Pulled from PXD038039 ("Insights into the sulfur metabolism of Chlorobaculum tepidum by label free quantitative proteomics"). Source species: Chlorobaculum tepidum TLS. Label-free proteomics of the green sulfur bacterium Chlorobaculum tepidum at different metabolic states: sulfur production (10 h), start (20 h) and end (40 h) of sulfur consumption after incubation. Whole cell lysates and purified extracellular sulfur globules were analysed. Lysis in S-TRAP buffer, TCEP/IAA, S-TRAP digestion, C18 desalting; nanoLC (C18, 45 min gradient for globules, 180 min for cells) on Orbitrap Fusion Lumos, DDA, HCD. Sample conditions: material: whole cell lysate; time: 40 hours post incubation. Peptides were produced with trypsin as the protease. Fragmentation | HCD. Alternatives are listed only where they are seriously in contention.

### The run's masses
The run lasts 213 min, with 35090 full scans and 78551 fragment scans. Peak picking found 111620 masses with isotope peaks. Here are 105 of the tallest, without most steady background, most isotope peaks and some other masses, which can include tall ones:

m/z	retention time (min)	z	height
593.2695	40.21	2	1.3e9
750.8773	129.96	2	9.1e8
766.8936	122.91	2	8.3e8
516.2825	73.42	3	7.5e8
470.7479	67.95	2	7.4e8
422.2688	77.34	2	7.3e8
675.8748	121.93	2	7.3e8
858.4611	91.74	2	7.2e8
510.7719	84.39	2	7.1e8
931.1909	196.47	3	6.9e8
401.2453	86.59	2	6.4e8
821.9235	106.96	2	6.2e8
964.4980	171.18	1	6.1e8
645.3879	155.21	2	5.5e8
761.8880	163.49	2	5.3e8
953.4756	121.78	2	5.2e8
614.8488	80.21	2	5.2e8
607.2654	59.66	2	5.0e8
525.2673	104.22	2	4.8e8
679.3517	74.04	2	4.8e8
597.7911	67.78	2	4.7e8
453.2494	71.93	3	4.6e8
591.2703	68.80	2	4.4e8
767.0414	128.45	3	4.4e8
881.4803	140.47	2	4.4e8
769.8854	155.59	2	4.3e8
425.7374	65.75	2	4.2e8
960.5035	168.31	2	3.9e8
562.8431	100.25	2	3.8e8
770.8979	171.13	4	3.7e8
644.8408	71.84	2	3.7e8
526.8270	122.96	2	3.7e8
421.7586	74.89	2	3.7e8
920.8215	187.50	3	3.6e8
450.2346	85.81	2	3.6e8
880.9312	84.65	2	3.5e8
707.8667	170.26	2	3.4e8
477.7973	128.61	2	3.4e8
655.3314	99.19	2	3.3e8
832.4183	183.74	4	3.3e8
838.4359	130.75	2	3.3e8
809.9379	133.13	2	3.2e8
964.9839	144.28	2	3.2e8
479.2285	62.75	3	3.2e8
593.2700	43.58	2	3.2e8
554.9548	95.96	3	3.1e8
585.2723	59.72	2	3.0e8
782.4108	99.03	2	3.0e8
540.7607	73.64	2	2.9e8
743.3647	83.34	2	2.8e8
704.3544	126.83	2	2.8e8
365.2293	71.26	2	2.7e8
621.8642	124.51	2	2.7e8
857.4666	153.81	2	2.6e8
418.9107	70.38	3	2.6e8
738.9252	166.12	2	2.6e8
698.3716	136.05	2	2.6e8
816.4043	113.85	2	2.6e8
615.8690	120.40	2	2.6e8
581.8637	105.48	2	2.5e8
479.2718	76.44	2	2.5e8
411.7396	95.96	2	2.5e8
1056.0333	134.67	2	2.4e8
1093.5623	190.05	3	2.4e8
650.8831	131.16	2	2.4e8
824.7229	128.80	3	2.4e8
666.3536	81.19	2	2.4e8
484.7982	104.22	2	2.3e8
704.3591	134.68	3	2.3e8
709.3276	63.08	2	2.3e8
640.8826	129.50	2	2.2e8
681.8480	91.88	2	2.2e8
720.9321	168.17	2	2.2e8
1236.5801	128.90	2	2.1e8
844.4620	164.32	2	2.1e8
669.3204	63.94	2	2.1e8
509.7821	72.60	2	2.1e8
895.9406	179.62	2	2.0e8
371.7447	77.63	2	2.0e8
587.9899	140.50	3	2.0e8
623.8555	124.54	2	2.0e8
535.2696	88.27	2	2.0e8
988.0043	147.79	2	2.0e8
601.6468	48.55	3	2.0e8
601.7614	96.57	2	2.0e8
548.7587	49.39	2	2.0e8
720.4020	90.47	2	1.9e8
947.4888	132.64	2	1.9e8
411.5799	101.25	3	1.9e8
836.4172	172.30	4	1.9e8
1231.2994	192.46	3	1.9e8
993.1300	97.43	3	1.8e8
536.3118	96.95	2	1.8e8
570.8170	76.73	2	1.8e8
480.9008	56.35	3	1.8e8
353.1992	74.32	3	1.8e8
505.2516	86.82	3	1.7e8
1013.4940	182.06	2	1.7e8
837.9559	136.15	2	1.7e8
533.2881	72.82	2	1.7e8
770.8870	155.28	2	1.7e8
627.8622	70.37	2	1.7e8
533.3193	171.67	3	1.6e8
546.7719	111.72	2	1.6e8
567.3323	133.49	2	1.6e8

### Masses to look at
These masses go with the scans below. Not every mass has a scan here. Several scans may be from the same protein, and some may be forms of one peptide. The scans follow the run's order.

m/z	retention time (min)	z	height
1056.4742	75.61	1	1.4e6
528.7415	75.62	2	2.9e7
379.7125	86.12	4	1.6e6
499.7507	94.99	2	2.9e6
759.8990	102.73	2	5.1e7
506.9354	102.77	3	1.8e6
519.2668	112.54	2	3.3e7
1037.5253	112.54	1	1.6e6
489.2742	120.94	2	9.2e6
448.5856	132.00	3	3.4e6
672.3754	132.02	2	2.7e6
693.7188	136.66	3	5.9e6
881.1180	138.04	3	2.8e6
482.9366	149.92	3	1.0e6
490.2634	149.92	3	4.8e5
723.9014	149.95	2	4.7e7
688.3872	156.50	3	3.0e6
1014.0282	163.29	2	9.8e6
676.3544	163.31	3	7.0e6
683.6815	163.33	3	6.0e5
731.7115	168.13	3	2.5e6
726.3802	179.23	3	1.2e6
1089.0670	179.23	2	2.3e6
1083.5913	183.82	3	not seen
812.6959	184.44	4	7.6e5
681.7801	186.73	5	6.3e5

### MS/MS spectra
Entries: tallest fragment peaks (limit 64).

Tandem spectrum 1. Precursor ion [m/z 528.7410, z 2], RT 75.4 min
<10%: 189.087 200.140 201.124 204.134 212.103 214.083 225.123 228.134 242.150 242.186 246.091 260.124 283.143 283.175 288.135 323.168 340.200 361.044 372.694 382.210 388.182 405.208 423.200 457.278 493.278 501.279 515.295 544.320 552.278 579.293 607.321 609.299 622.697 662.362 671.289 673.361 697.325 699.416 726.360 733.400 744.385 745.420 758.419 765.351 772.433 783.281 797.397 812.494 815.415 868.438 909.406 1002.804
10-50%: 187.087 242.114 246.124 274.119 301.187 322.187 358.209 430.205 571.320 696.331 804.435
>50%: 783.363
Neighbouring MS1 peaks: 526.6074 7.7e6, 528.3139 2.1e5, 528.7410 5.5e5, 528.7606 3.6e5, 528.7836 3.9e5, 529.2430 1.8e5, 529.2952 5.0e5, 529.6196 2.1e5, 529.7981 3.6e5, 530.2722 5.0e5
Top hit: SWSSGFTER
Conf.: very high
Fragment ions:
- a2, 246.124
- b2, 274.119
- y3-NH3, 388.182
- y3, 405.208
- y4, 552.278
- y5, 609.299
- y6, 696.331
- y7-H2O, 765.351
- y7, 783.363

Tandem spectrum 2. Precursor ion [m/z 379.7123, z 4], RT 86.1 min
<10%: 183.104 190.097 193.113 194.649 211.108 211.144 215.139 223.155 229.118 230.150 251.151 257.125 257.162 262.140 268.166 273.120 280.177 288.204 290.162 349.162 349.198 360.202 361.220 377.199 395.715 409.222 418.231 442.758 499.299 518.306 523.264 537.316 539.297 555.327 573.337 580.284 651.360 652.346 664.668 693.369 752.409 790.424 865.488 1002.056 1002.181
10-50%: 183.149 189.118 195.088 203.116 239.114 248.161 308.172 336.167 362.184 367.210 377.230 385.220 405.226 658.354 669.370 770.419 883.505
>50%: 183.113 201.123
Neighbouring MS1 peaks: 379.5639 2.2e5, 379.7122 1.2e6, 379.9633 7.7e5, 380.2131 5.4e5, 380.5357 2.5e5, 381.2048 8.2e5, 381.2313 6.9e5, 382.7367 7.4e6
Top hit: EVPIGHITNGIHTK
Conf.: very high
Fragment ions:
- y3(2+), 193.113
- a2, 201.123
- b2-H2O, 211.108
- b2, 229.118
- y2-H2O, 230.150
- y2, 248.161
- PIG internal, 268.166
- TNG internal, 273.120
- IGH internal, 308.172
- y3-H2O, 367.210
- y7-NH3(2+), 377.199
- y3, 385.220
- PIGH internal, 405.226
- GHIT internal, 409.222
- y5-H2O, 537.316
- y10(2+), 539.297
- y5, 555.327
- y6-H2O, 651.360
- y6-NH3, 652.346
- y6, 669.370
- y7-H2O, 752.409
- y7, 770.419
- y8-H2O, 865.488
- y8, 883.505

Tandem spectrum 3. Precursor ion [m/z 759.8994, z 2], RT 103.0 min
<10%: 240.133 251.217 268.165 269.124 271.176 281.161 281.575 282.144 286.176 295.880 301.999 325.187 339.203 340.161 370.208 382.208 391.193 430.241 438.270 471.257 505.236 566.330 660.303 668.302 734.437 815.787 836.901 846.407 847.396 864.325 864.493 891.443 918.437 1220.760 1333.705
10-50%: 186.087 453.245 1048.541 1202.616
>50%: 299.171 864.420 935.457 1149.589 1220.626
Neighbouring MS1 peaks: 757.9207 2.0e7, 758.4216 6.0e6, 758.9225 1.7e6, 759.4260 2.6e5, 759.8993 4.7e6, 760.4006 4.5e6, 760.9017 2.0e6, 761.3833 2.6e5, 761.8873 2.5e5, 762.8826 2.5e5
Top hit: NAIATIAPVYNTDR
Conf.: very high
Fragment ions:
- b2, 186.087
- APV internal, 268.165
- a3, 271.176
- b3-H2O, 281.161
- b3-NH3, 282.144
- IAT internal, 286.176
- b3, 299.171
- b4, 370.208
- y3, 391.193
- b5-H2O, 453.245
- b5, 471.257
- y4, 505.236
- b6-H2O, 566.330
- y5, 668.302
- y7-H2O, 846.407
- y7-NH3, 847.396
- y7, 864.420
- y8-NH3, 918.437
- y8, 935.457
- y9, 1048.541
- y10, 1149.589
- y11-H2O, 1202.616
- y11, 1220.626
- y12, 1333.705

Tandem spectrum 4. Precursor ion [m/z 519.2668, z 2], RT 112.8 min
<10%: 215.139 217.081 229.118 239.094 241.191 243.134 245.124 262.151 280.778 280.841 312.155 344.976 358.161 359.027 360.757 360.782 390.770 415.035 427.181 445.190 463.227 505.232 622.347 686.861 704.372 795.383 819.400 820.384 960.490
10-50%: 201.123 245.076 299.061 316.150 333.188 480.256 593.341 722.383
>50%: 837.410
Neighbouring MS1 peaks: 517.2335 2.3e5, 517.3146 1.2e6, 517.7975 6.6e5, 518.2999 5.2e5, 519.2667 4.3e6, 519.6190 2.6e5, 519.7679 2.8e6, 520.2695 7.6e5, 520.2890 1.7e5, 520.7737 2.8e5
Top hit: SLDELFASR
Conf.: very high
Fragment ions:
- b2, 201.123
- EL-CO internal, 215.139
- DE-CO internal, 217.081
- LD internal, 229.118
- EL internal, 243.134
- DE internal, 245.076
- y2-NH3, 245.124
- y2, 262.151
- b3, 316.150
- y3, 333.188
- LDE internal, 358.161
- b4-H2O, 427.181
- b4, 445.190
- y4-NH3, 463.227
- y4, 480.256
- DELF internal, 505.232
- y5, 593.341
- y6-H2O, 704.372
- y6, 722.383
- y7-H2O, 819.400
- y7-NH3, 820.384
- y7, 837.410

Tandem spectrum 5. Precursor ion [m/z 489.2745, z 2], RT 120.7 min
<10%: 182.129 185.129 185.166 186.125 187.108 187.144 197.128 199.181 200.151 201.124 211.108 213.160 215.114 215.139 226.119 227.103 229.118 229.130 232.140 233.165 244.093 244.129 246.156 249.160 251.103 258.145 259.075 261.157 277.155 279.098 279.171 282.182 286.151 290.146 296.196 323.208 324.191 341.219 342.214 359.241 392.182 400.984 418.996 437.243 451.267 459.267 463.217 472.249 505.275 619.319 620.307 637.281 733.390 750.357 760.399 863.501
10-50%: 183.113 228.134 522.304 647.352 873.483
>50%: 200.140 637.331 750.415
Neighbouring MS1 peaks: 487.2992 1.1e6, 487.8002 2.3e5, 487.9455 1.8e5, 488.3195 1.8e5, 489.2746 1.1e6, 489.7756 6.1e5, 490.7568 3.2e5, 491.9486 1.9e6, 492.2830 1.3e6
Top hit: NLIDYIAR
Conf.: very high
Fragment ions:
- IA internal, 185.129
- a2, 200.140
- ID-CO internal, 201.124
- b2-NH3, 211.108
- b2, 228.134
- ID internal, 229.118
- y2-NH3, 229.130
- y2, 246.156
- YI-CO internal, 249.160
- DY-CO internal, 251.103
- YI internal, 277.155
- DY internal, 279.098
- b3-H2O, 323.208
- b3-NH3, 324.191
- b3, 341.219
- y3-NH3, 342.214
- y3, 359.241
- IDY internal, 392.182
- DYIA internal, 463.217
- y4-NH3, 505.275
- y4, 522.304
- y5-NH3, 620.307
- y5, 637.331
- y6-NH3, 733.390
- y6, 750.415
- y7, 863.501

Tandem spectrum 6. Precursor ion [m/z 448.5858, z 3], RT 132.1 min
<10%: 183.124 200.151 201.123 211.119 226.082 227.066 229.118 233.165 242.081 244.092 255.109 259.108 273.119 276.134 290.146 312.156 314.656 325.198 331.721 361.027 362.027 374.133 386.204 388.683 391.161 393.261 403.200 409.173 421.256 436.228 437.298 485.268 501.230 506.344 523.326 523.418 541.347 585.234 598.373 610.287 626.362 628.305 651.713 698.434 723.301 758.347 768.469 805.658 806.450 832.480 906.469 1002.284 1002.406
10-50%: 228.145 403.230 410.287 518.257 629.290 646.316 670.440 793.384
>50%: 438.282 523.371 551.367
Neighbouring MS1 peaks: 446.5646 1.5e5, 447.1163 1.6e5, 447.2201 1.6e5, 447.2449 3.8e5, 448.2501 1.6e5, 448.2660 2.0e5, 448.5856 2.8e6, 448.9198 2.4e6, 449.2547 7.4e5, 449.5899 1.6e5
Top hit: RAPLIFQDLDR
Conf.: very high
Fragment ions:
- a2, 200.151
- DL-CO internal, 201.123
- b2-NH3, 211.119
- b2, 228.145
- DL internal, 229.118
- QD internal, 244.092
- y2-NH3, 273.119
- FQ internal, 276.134
- y2, 290.146
- y5-H2O(2+), 314.656
- b3, 325.198
- y3-NH3, 386.204
- y6-NH3(2+), 388.683
- FQD internal, 391.161
- y3, 403.230
- a4, 410.287
- b4-NH3, 421.256
- b4, 438.282
- y4-NH3, 501.230
- y4, 518.257
- a5, 523.371
- b5, 551.367
- y5-H2O, 628.305
- y5-NH3, 629.290
- y5, 646.316
- a6, 670.440
- b6, 698.434
- y6, 793.384
- y7, 906.469

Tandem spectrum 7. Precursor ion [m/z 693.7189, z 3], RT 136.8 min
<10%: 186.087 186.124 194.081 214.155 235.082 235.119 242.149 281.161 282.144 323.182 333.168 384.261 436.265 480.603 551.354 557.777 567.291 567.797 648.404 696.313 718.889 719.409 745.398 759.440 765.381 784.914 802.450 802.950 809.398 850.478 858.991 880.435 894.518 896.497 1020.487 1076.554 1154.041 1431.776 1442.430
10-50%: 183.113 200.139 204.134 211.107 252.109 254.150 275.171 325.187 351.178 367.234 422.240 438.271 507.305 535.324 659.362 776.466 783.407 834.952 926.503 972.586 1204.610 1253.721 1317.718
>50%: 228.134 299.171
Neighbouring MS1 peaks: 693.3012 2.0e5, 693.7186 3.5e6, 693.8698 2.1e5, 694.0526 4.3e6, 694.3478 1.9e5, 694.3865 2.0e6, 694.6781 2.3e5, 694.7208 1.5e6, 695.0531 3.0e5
Top hit: LNAIVNHPTM[Oxidation]PVQIIFAGK
Conf.: very high
Fragment ions:
- NA internal, 186.087
- y2-H2O, 186.124
- a2, 200.139
- y2, 204.134
- b2-NH3, 211.107
- QI-CO internal, 214.155
- b2, 228.134
- HP internal, 235.119
- QI internal, 242.149
- NH internal, 252.109
- y3, 275.171
- b3-H2O, 281.161
- b3-NH3, 282.144
- b3, 299.171
- PVQ internal, 325.187
- VNH internal, 351.178
- y4, 422.240
- y8(2+), 438.271
- y5, 535.324
- PVQII internal, 551.354
- y6, 648.404
- y12(2+), 659.362
- y13-H2O(2+), 718.889
- b7-NH3, 745.398
- y7-NH3, 759.440
- y7, 776.466
- y14(2+), 784.914
- y17(2+), 926.503
- y9, 972.586
- b11, 1204.610
- y12-CH4SO, 1253.721
- y12, 1317.718

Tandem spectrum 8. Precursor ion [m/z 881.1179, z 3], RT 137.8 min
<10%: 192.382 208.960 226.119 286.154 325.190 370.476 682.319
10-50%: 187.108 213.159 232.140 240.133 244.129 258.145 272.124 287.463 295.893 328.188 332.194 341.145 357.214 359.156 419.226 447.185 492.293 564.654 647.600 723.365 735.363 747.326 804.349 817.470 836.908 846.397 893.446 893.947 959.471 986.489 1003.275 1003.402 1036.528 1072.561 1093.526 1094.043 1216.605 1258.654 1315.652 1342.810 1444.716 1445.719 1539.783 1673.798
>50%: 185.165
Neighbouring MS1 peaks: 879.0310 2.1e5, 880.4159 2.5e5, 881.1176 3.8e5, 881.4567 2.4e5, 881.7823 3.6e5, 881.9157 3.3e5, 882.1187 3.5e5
Top hit: LVSGVDVWLNNPVRPMEASGTSGQK
Conf.: high
Fragment ions:
- a2, 185.165
- b2, 213.159
- VSG-H2O internal, 226.119
- VSG internal, 244.129
- y2-NH3, 258.145
- GVD internal, 272.124
- y3, 332.194
- b4, 357.214
- SGVD internal, 359.156
- y4, 419.226
- y8, 735.363
- y16(2+), 836.908
- y9-H2O, 846.397
- y17(2+), 893.446
- y17(2+) 13C, 893.947
- y18(2+), 986.489
- y20(2+), 1093.526
- y14, 1444.716
- y14 13C, 1445.719

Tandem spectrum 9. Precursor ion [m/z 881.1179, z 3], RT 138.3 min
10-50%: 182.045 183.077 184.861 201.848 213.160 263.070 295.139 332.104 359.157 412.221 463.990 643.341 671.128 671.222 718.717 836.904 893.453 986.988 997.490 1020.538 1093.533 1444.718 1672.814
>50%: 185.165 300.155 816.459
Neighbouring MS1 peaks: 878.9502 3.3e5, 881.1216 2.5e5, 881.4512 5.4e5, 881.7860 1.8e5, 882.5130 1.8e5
The same precursor as scan 8. Recurring here: scan 8's b2, y14, y16(2+), y17(2+) and y20(2+).
Top hit: LVSGVDVWLNNPVRPMEASGTSGQK
Conf.: low
Fragment ions:
- a2, 185.165
- b2, 213.160
- SGVD internal, 359.157
- y16(2+), 836.904
- y17(2+), 893.453
- y20(2+), 1093.533
- y14, 1444.718
- y16, 1672.814

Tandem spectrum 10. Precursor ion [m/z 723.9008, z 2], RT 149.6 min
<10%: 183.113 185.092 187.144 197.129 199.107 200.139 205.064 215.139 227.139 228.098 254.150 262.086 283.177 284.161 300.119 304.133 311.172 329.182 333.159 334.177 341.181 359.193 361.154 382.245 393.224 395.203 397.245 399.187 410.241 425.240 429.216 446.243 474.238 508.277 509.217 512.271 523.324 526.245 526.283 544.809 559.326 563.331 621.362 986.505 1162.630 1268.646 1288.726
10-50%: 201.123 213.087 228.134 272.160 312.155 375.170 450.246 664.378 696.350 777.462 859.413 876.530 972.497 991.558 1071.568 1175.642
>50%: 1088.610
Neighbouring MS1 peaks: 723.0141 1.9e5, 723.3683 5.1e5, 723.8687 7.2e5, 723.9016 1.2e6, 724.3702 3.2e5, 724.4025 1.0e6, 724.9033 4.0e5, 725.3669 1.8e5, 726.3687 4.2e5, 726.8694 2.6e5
Top hit: SALSPDVLTIGFAR
Conf.: very high
Fragment ions:
- LS-H2O internal, 183.113
- SP internal, 185.092
- LT-CO internal, 187.144
- LT-H2O internal, 197.129
- LS internal, 201.123
- PD internal, 213.087
- LT internal, 215.139
- b3-H2O, 254.150
- b3, 272.160
- SPD internal, 300.119
- PDV internal, 312.155
- b4-H2O, 341.181
- b4, 359.193
- y3, 393.224
- SPDV internal, 399.187
- PDVL internal, 425.240
- y4, 450.246
- PDVLT internal, 526.283
- y10(2+), 544.809
- y5, 563.331
- y6, 664.378
- y7, 777.462
- y8, 876.530
- y9, 991.558
- y10, 1088.610
- y11, 1175.642
- y12, 1288.726
Probably co-isolated: LGGM[Oxidation]VLYGIMGYR (2+, m/z 723.37): b3 228.134, b4 375.170, y3 395.203, b5 474.238, y4 526.245, y6 696.350, y7 859.413, y8 972.497, y9 1071.568

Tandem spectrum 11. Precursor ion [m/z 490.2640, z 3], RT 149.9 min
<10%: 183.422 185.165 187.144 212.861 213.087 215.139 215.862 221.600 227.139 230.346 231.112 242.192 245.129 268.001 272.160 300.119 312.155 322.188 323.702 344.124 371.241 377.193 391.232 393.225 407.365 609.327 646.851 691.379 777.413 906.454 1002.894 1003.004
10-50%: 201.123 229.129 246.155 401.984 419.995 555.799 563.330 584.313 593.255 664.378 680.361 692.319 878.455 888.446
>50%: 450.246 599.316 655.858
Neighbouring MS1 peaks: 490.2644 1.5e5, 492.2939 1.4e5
Relative to scan 10, this peptide measures about 21.98 Da heavier. The peaks in common include scan 10's b3, y3, y4, y5 and y6. Shifted by that mass, divided by the ion's charge: that scan's y10(2+) to 555.799.
Top hit: SALSPDVLTIGFAR and a sodium ion in place of a proton (+21.982 Da), position not fixed by the fragments
Conf.: high
Fragment ions:
- LT-CO internal, 187.144
- LS internal, 201.123
- LT internal, 215.139
- y2-NH3, 229.129
- y2, 246.155
- b3, 272.160
- y3, 393.225
- y4, 450.246
- y10(2+), 555.799
- y5, 563.330
- b6, 593.255
- y11(2+), 599.316
- y12-H2O(2+), 646.851
- y12(2+), 655.858
- y6, 664.378
- y13(2+), 691.379
- b7, 692.319
- a9, 878.455
- b9-H2O, 888.446
- b9, 906.454

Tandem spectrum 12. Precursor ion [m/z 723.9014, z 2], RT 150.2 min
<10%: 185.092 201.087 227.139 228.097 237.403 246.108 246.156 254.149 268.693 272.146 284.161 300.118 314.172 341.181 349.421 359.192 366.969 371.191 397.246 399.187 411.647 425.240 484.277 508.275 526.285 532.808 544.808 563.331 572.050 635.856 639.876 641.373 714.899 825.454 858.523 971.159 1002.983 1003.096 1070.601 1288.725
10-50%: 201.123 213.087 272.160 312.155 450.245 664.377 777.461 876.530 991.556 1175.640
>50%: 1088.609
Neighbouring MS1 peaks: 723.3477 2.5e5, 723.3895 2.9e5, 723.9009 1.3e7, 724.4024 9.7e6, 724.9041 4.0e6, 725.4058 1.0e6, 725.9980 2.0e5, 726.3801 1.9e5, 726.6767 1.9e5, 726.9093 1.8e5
Same precursor as scan 10. The peaks in common include that scan's y6, y7, y8, y9, y10, y10(2+), y11 and y12.
Top hit: SALSPDVLTIGFAR
Conf.: very high
Fragment ions:
- SP internal, 185.092
- LS internal, 201.123
- PD internal, 213.087
- y2, 246.156
- b3-H2O, 254.149
- b3, 272.160
- SPD internal, 300.118
- PDV internal, 312.155
- b4-H2O, 341.181
- b4, 359.192
- SPDV internal, 399.187
- PDVL internal, 425.240
- y4, 450.245
- PDVLT internal, 526.285
- y10(2+), 544.808
- y5, 563.331
- y12-H2O(2+), 635.856
- y6, 664.377
- p-H2O(2+), 714.899
- y7, 777.461
- y8-H2O, 858.523
- y8, 876.530
- y9, 991.556
- y10-H2O, 1070.601
- y10, 1088.609
- y11, 1175.640
- y12, 1288.725

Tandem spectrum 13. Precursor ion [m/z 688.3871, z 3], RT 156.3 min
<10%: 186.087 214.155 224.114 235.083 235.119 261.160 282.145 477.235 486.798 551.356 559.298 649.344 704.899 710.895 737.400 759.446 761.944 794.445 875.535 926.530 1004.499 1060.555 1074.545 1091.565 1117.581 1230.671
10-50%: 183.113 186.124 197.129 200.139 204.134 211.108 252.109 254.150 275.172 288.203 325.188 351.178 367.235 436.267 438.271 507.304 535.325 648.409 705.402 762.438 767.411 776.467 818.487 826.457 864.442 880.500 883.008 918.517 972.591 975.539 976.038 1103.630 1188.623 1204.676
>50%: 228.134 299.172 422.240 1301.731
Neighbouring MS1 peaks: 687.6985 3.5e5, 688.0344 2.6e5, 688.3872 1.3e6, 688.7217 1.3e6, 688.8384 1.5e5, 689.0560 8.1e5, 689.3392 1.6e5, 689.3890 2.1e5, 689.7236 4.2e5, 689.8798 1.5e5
Compared with scan 7, the neutral mass is about 16.00 Da lighter. Shared peaks include that scan's y2, y3, y4, y5, y6, y7, y8(2+) and y9. Shifted by that mass, divided by the ion's charge: scan 7's b11 to 1188.623, y12 to 1301.731, y17(2+) to 918.517.
Top hit: LNAIVNHPTMPVQIIFAGK
Conf.: very high
Fragment ions:
- NA internal, 186.087
- y2-H2O, 186.124
- PV internal, 197.129
- a2, 200.139
- y2, 204.134
- b2-NH3, 211.108
- NH-CO internal, 224.114
- b2, 228.134
- HP internal, 235.119
- NH internal, 252.109
- IF internal, 261.160
- y3, 275.172
- b3-NH3, 282.145
- b3, 299.172
- PVQ internal, 325.188
- VNH internal, 351.178
- y4, 422.240
- y8(2+), 438.271
- y9(2+), 486.798
- y5, 535.325
- PVQII internal, 551.356
- y6, 648.409
- y13-H2O(2+), 710.895
- y7-NH3, 759.446
- y7, 776.467
- y15(2+), 826.457
- y8, 875.535
- y17(2+), 918.517
- y9, 972.591
- y18(2+), 975.539
- y18(2+) 13C, 976.038
- b10-NH3, 1074.545
- b10, 1091.565
- y10, 1103.630
- b11, 1188.623
- y11, 1204.676
- y12, 1301.731

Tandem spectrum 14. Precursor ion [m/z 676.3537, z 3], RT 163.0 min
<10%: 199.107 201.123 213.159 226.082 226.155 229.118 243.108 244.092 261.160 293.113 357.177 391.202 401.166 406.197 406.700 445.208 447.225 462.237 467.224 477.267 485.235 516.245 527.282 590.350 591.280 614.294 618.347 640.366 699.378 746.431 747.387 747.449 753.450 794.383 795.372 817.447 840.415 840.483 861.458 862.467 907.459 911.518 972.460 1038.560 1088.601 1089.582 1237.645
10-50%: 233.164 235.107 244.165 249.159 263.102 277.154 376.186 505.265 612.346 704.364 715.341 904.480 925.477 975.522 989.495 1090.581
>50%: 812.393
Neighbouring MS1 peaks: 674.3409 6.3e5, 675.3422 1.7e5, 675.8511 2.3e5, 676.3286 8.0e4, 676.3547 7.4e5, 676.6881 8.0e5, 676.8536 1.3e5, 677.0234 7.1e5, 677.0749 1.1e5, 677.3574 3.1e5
Top hit: LYEVLENQIIPTFYER
Conf.: very high
Fragment ions:
- PT internal, 199.107
- EV-CO internal, 201.123
- VL internal, 213.159
- EN-H2O internal, 226.082
- EV internal, 229.118
- NQ internal, 243.108
- EN internal, 244.092
- a2, 249.159
- b2, 277.154
- YE internal, 293.113
- LEN internal, 357.177
- b3, 406.197
- y6(2+), 406.700
- y3, 467.224
- a4, 477.267
- LENQ internal, 485.235
- b4, 505.265
- a5, 590.350
- y4, 614.294
- b5, 618.347
- y5, 715.341
- b6, 747.387
- y6-H2O, 794.383
- y6-NH3, 795.372
- y6, 812.393
- y7-H2O, 907.459
- y7, 925.477
- b8-NH3, 972.460
- b8, 989.495
- y8, 1038.560
Probably co-isolated: DFLASLIEAM[Oxidation]PK (2+, m/z 675.85): y2 244.165, b2 263.102, b3 376.186, y3 391.202, b4 447.225, y4 462.237, y5 591.280, y6 704.364, y7 817.447, y8 904.480, y9 975.522, y10 1088.601

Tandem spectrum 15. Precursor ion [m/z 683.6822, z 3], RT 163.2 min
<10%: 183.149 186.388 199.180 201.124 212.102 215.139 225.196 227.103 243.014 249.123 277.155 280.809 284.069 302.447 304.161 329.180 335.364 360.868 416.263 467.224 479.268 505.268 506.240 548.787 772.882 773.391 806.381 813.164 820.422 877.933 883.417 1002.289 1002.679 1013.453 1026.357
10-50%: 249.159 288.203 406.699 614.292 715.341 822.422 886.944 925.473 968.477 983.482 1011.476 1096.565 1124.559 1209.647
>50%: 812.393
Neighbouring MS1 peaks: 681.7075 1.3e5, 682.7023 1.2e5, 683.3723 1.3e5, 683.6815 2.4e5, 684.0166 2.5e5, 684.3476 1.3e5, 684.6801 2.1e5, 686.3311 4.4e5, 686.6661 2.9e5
Compared with scan 14, this peptide measures about 21.99 Da heavier. Shared peaks include scan 14's b2, b4, y3, y4, y5, y6, y6(2+) and y7. Shifted by that mass: scan 14's b8 to 1011.476.
Top hit: LYEVLENQIIPTFYER + a sodium ion in place of a proton (+21.982 Da) (site open)
Conf.: high
Fragment ions:
- TF internal, 249.123
- a2, 249.159
- b2, 277.155
- y2, 304.161
- y6(2+), 406.699
- y3, 467.224
- b4, 505.268
- y4, 614.292
- y5, 715.341
- y12(2+), 772.882
- y12(2+) 13C, 773.391
- y6, 812.393
- y13(2+), 822.422
- y14-H2O(2+), 877.933
- b7, 883.417
- y14(2+), 886.944
- y7, 925.473
- y15(2+), 968.477
- a8, 983.482
- b8, 1011.476
- a9, 1096.565
- b9, 1124.559

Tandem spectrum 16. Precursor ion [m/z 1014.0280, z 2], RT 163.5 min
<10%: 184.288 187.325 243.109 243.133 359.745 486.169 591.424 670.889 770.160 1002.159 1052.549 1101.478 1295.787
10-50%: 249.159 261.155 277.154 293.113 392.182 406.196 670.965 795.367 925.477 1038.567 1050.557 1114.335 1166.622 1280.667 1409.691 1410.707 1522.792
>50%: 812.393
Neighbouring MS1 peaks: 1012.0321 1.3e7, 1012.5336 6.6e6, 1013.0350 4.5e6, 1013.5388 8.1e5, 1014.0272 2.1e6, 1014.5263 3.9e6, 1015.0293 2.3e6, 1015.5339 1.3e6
Same neutral mass as scan 14, at another charge. Recurring here: that scan's b2, b3, y6, y7 and y8.
Top hit: LYEVLENQIIPTFYER
Conf.: very high
Fragment ions:
- NQ internal, 243.109
- LE internal, 243.133
- a2, 249.159
- b2, 277.154
- YE internal, 293.113
- YEV internal, 392.182
- b3, 406.196
- y6-NH3, 795.367
- y6, 812.393
- y7, 925.477
- y8, 1038.567
- y9, 1166.622
- y10, 1280.667
- y11, 1409.691
- y12, 1522.792

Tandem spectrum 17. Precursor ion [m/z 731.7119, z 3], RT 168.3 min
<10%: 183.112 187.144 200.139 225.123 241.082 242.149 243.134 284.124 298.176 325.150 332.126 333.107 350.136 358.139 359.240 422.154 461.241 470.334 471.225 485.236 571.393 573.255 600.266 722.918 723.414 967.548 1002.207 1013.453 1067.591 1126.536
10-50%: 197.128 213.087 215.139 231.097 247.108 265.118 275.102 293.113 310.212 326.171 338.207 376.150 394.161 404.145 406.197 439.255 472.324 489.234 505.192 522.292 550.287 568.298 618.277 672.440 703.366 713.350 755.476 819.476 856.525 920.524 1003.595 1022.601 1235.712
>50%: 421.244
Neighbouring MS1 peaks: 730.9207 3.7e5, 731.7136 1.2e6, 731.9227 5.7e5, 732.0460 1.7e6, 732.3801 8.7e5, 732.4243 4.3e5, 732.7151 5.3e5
Top hit: LGAENPADTSGLFTM[Oxidation]TVLALR
Conf.: high
Fragment ions:
- b3, 242.149
- y3, 359.240
- y4, 472.324
- b5, 485.236
- y5, 571.393
- y6, 672.440
- y7-CH4SO, 755.476
- y7, 819.476
- y8-CH4SO, 856.525
- y8, 920.524
- y9-CH4SO, 1003.595
- b11, 1013.453
- y9, 1067.591
- b12, 1126.536

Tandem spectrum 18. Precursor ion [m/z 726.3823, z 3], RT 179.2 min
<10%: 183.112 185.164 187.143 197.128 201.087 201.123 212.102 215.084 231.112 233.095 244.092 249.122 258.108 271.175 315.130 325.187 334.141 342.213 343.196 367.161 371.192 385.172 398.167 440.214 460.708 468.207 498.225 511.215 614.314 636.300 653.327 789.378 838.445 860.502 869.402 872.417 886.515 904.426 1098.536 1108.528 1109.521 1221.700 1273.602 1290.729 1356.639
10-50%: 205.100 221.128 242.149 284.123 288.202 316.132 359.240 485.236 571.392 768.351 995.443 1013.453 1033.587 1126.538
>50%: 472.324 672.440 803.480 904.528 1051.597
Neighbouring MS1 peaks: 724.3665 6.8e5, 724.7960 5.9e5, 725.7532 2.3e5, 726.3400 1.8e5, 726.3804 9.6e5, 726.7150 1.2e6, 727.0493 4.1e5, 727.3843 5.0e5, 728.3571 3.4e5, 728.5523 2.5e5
Compared with scan 17, the neutral mass is about 15.99 Da lighter. Shared peaks include that scan's b3, b5, b11, b12, y3, y4, y5 and y6. Moved by the same mass: scan 17's y7 to 803.480, y8 to 904.528, y9 to 1051.597.
Top hit: LGAENPADTSGLFTMTVLALR
Conf.: very high
Fragment ions:
- TV-H2O internal, 183.112
- AE internal, 201.087
- TV internal, 201.123
- TM-CO internal, 205.100
- NP internal, 212.102
- TM-H2O internal, 215.084
- FT-CO internal, 221.128
- FT-H2O internal, 231.112
- TM internal, 233.095
- b3, 242.149
- EN internal, 244.092
- FT internal, 249.122
- GAE internal, 258.108
- y2-NH3, 271.175
- PAD internal, 284.123
- y2, 288.202
- AEN internal, 315.130
- TMT-H2O internal, 316.132
- TMT internal, 334.141
- y3-NH3, 342.213
- a4, 343.196
- y3, 359.240
- b4, 371.192
- PADT internal, 385.172
- NPAD internal, 398.167
- b5-NH3, 468.207
- y4, 472.324
- b5, 485.236
- y5, 571.392
- b7-NH3, 636.300
- b7, 653.327
- y6, 672.440
- b8, 768.351
- y7, 803.480
- y16-NH3(2+), 838.445
- b9, 869.402
- y8-H2O, 886.515
- y8, 904.528
- b11-H2O, 995.443
- b11, 1013.453
- y9-H2O, 1033.587
- y9, 1051.597
- a12, 1098.536
- b12-H2O, 1108.528
- b12, 1126.538
- y11, 1221.700
- b13, 1273.602
- y12-H2O, 1290.729
- b14-H2O, 1356.639

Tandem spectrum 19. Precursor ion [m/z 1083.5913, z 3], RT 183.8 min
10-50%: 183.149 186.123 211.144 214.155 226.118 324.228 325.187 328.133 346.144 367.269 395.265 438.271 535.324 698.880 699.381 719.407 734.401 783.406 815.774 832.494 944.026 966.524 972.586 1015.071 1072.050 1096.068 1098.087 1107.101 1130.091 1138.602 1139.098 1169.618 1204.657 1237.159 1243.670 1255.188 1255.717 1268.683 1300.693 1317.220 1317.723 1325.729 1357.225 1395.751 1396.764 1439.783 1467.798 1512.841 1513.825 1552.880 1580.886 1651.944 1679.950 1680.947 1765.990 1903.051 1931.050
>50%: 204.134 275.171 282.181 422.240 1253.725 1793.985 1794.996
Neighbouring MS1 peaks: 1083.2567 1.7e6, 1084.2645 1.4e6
Top hit: APLIFQDLDRLNAIVNHPTM[Oxidation]PVQIIFAGK via the M+1 peak
Conf.: high
Fragment ions:
- PL-CO internal, 183.149
- y2-H2O, 186.123
- y2, 204.134
- PL internal, 211.144
- y3, 275.171
- b3, 282.181
- PLI internal, 324.228
- PVQ internal, 325.187
- PTM[Oxidation]-H2O internal, 328.133
- PTM[Oxidation] internal, 346.144
- a4, 367.269
- b4, 395.265
- y4, 422.240
- y8(2+), 438.271
- y5, 535.324
- b12(2+), 698.880
- b12(2+) 13C, 699.381
- b13(2+), 734.401
- y9, 972.586
- b20-NH3(2+), 1130.091
- b20(2+), 1138.602
- b20(2+) 13C, 1139.098
- y12-CH4SO, 1253.725
- b23(2+), 1300.693
- y12, 1317.723
- b24(2+), 1357.225
- b12, 1396.764
- b13, 1467.798
- b27-H2O(2+), 1513.825
- a14, 1552.880
- b14, 1580.886
- a15, 1651.944
- b15, 1679.950
- b15 13C, 1680.947
- a16, 1765.990
- b16, 1793.985
- b16 13C, 1794.996
- a17, 1903.051
- b17, 1931.050

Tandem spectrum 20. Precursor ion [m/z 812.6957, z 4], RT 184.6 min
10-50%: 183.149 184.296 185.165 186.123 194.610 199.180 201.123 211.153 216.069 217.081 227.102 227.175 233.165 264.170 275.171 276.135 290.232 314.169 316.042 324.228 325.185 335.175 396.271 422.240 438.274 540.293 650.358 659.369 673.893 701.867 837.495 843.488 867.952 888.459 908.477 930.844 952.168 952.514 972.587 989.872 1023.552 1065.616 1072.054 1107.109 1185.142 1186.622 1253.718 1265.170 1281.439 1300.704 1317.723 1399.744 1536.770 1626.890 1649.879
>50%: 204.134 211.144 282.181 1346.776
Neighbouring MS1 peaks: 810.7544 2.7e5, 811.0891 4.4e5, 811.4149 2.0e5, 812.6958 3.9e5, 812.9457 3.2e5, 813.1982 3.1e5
Against scan 7, the neutral mass is about 1168.62 Da heavier. The peaks in common include that scan's y2, y3, y4, y8(2+), y9, y12 and y12(2+).
Top hit: APLIFQDLDRLNAIVNHPTM[Oxidation]PVQIIFAGK
Conf.: high
Fragment ions:
- y2-H2O, 186.123
- y2, 204.134
- b3-H2O, 264.170
- y3, 275.171
- FAG internal, 276.135
- b3, 282.181
- PLI internal, 324.228
- PVQ internal, 325.185
- y4, 422.240
- y8(2+), 438.274
- y12-H2O(2+), 650.358
- y12(2+), 659.369
- y9, 972.587
- y12-CH4SO, 1253.718
- y12, 1317.723
- y15-H2O, 1649.879

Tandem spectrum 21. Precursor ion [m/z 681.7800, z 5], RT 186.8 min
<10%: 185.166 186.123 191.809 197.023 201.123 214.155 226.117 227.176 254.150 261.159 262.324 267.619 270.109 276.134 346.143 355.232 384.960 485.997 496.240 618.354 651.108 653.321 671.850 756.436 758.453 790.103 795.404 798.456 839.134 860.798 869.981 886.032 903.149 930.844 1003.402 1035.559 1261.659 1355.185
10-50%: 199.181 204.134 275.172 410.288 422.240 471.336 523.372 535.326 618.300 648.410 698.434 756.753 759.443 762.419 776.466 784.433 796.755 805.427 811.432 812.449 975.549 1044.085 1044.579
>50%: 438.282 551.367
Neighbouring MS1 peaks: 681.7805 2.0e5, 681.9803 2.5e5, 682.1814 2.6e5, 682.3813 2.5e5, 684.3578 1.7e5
Top hit: RAPLIFQDLDRLNAIVNHPTM[Oxidation]PVQIIFAGK via the M+1 peak
Conf.: high
Fragment ions:
- y2-H2O, 186.123
- LI-CO internal, 199.181
- y2, 204.134
- LI internal, 227.176
- IF internal, 261.159
- y3, 275.172
- FQ internal, 276.134
- PTM[Oxidation] internal, 346.143
- QII internal, 355.232
- a4, 410.288
- y4, 422.240
- b4, 438.282
- a5, 523.372
- y5, 535.326
- b5, 551.367
- y6, 648.410
- b6, 698.434
- y7-NH3, 759.443
- b20(3+), 762.419
- y7, 776.466
- b21(3+), 811.432
- b14(2+), 812.449
- b17(2+), 975.549
- b18-NH3(2+), 1035.559
- b18(2+), 1044.085
- b18(2+) 13C, 1044.579

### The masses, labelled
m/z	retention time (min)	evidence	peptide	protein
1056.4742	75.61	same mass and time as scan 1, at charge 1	SWSSGFTER	Glycogen phosphorylase family protein (Q8KC30)
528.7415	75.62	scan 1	SWSSGFTER	Glycogen phosphorylase family protein (Q8KC30)
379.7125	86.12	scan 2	EVPIGHITNGIHTK	Glycogen phosphorylase family protein (Q8KC30)
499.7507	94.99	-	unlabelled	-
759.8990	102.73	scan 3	NAIATIAPVYNTDR	Glycogen phosphorylase family protein (Q8KC30)
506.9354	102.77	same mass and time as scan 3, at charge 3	NAIATIAPVYNTDR	Glycogen phosphorylase family protein (Q8KC30)
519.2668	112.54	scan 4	SLDELFASR	Glycogen phosphorylase family protein (Q8KC30)
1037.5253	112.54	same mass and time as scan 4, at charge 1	SLDELFASR	Glycogen phosphorylase family protein (Q8KC30)
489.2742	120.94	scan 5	NLIDYIAR	Glycogen phosphorylase family protein (Q8KC30)
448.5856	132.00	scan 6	RAPLIFQDLDR	Glycogen phosphorylase family protein (Q8KC30)
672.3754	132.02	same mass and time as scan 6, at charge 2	RAPLIFQDLDR	Glycogen phosphorylase family protein (Q8KC30)
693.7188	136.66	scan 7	LNAIVNHPTM[Oxidation]PVQIIFAGK	Glycogen phosphorylase family protein (Q8KC30)
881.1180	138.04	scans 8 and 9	LVSGVDVWLNNPVRPMEASGTSGQK	Glycogen phosphorylase family protein (Q8KC30)
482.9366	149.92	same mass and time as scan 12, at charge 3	SALSPDVLTIGFAR	Glycogen phosphorylase family protein (Q8KC30)
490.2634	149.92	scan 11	SALSPDVLTIGFAR plus a sodium ion in place of a proton (+21.982 Da), site not determined	Glycogen phosphorylase family protein (Q8KC30)
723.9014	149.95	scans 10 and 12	SALSPDVLTIGFAR	Glycogen phosphorylase family protein (Q8KC30)
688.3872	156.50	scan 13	LNAIVNHPTMPVQIIFAGK	Glycogen phosphorylase family protein (Q8KC30)
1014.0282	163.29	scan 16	LYEVLENQIIPTFYER	Glycogen phosphorylase family protein (Q8KC30)
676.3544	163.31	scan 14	LYEVLENQIIPTFYER	Glycogen phosphorylase family protein (Q8KC30)
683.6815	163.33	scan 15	LYEVLENQIIPTFYER plus a sodium ion in place of a proton (+21.982 Da), site not determined	Glycogen phosphorylase family protein (Q8KC30)
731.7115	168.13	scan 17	LGAENPADTSGLFTM[Oxidation]TVLALR	Glycogen phosphorylase family protein (Q8KC30)
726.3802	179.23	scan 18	LGAENPADTSGLFTMTVLALR	Glycogen phosphorylase family protein (Q8KC30)
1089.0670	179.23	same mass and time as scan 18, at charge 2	LGAENPADTSGLFTMTVLALR	Glycogen phosphorylase family protein (Q8KC30)
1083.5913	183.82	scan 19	APLIFQDLDRLNAIVNHPTM[Oxidation]PVQIIFAGK via the M+1 peak	Glycogen phosphorylase family protein (Q8KC30)
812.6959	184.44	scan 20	APLIFQDLDRLNAIVNHPTM[Oxidation]PVQIIFAGK	Glycogen phosphorylase family protein (Q8KC30)
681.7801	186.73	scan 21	RAPLIFQDLDRLNAIVNHPTM[Oxidation]PVQIIFAGK via the M+1 peak	Glycogen phosphorylase family protein (Q8KC30)

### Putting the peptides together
- Scans 1, 2, 3, 4, 5, 6, 7, 8, 10, 11, 12, 13, 14, 15, 16, 17, 18, 19, 20 and 21: 13 peptides of Glycogen phosphorylase family protein (CT1596, Q8KC30). These scans cover residues 337-357, 388-410, 418-426, 451-458, 485-498, 505-534, 576-600, 648-663 and 678-691 of its 707 residues. Scan 9 may belong here too.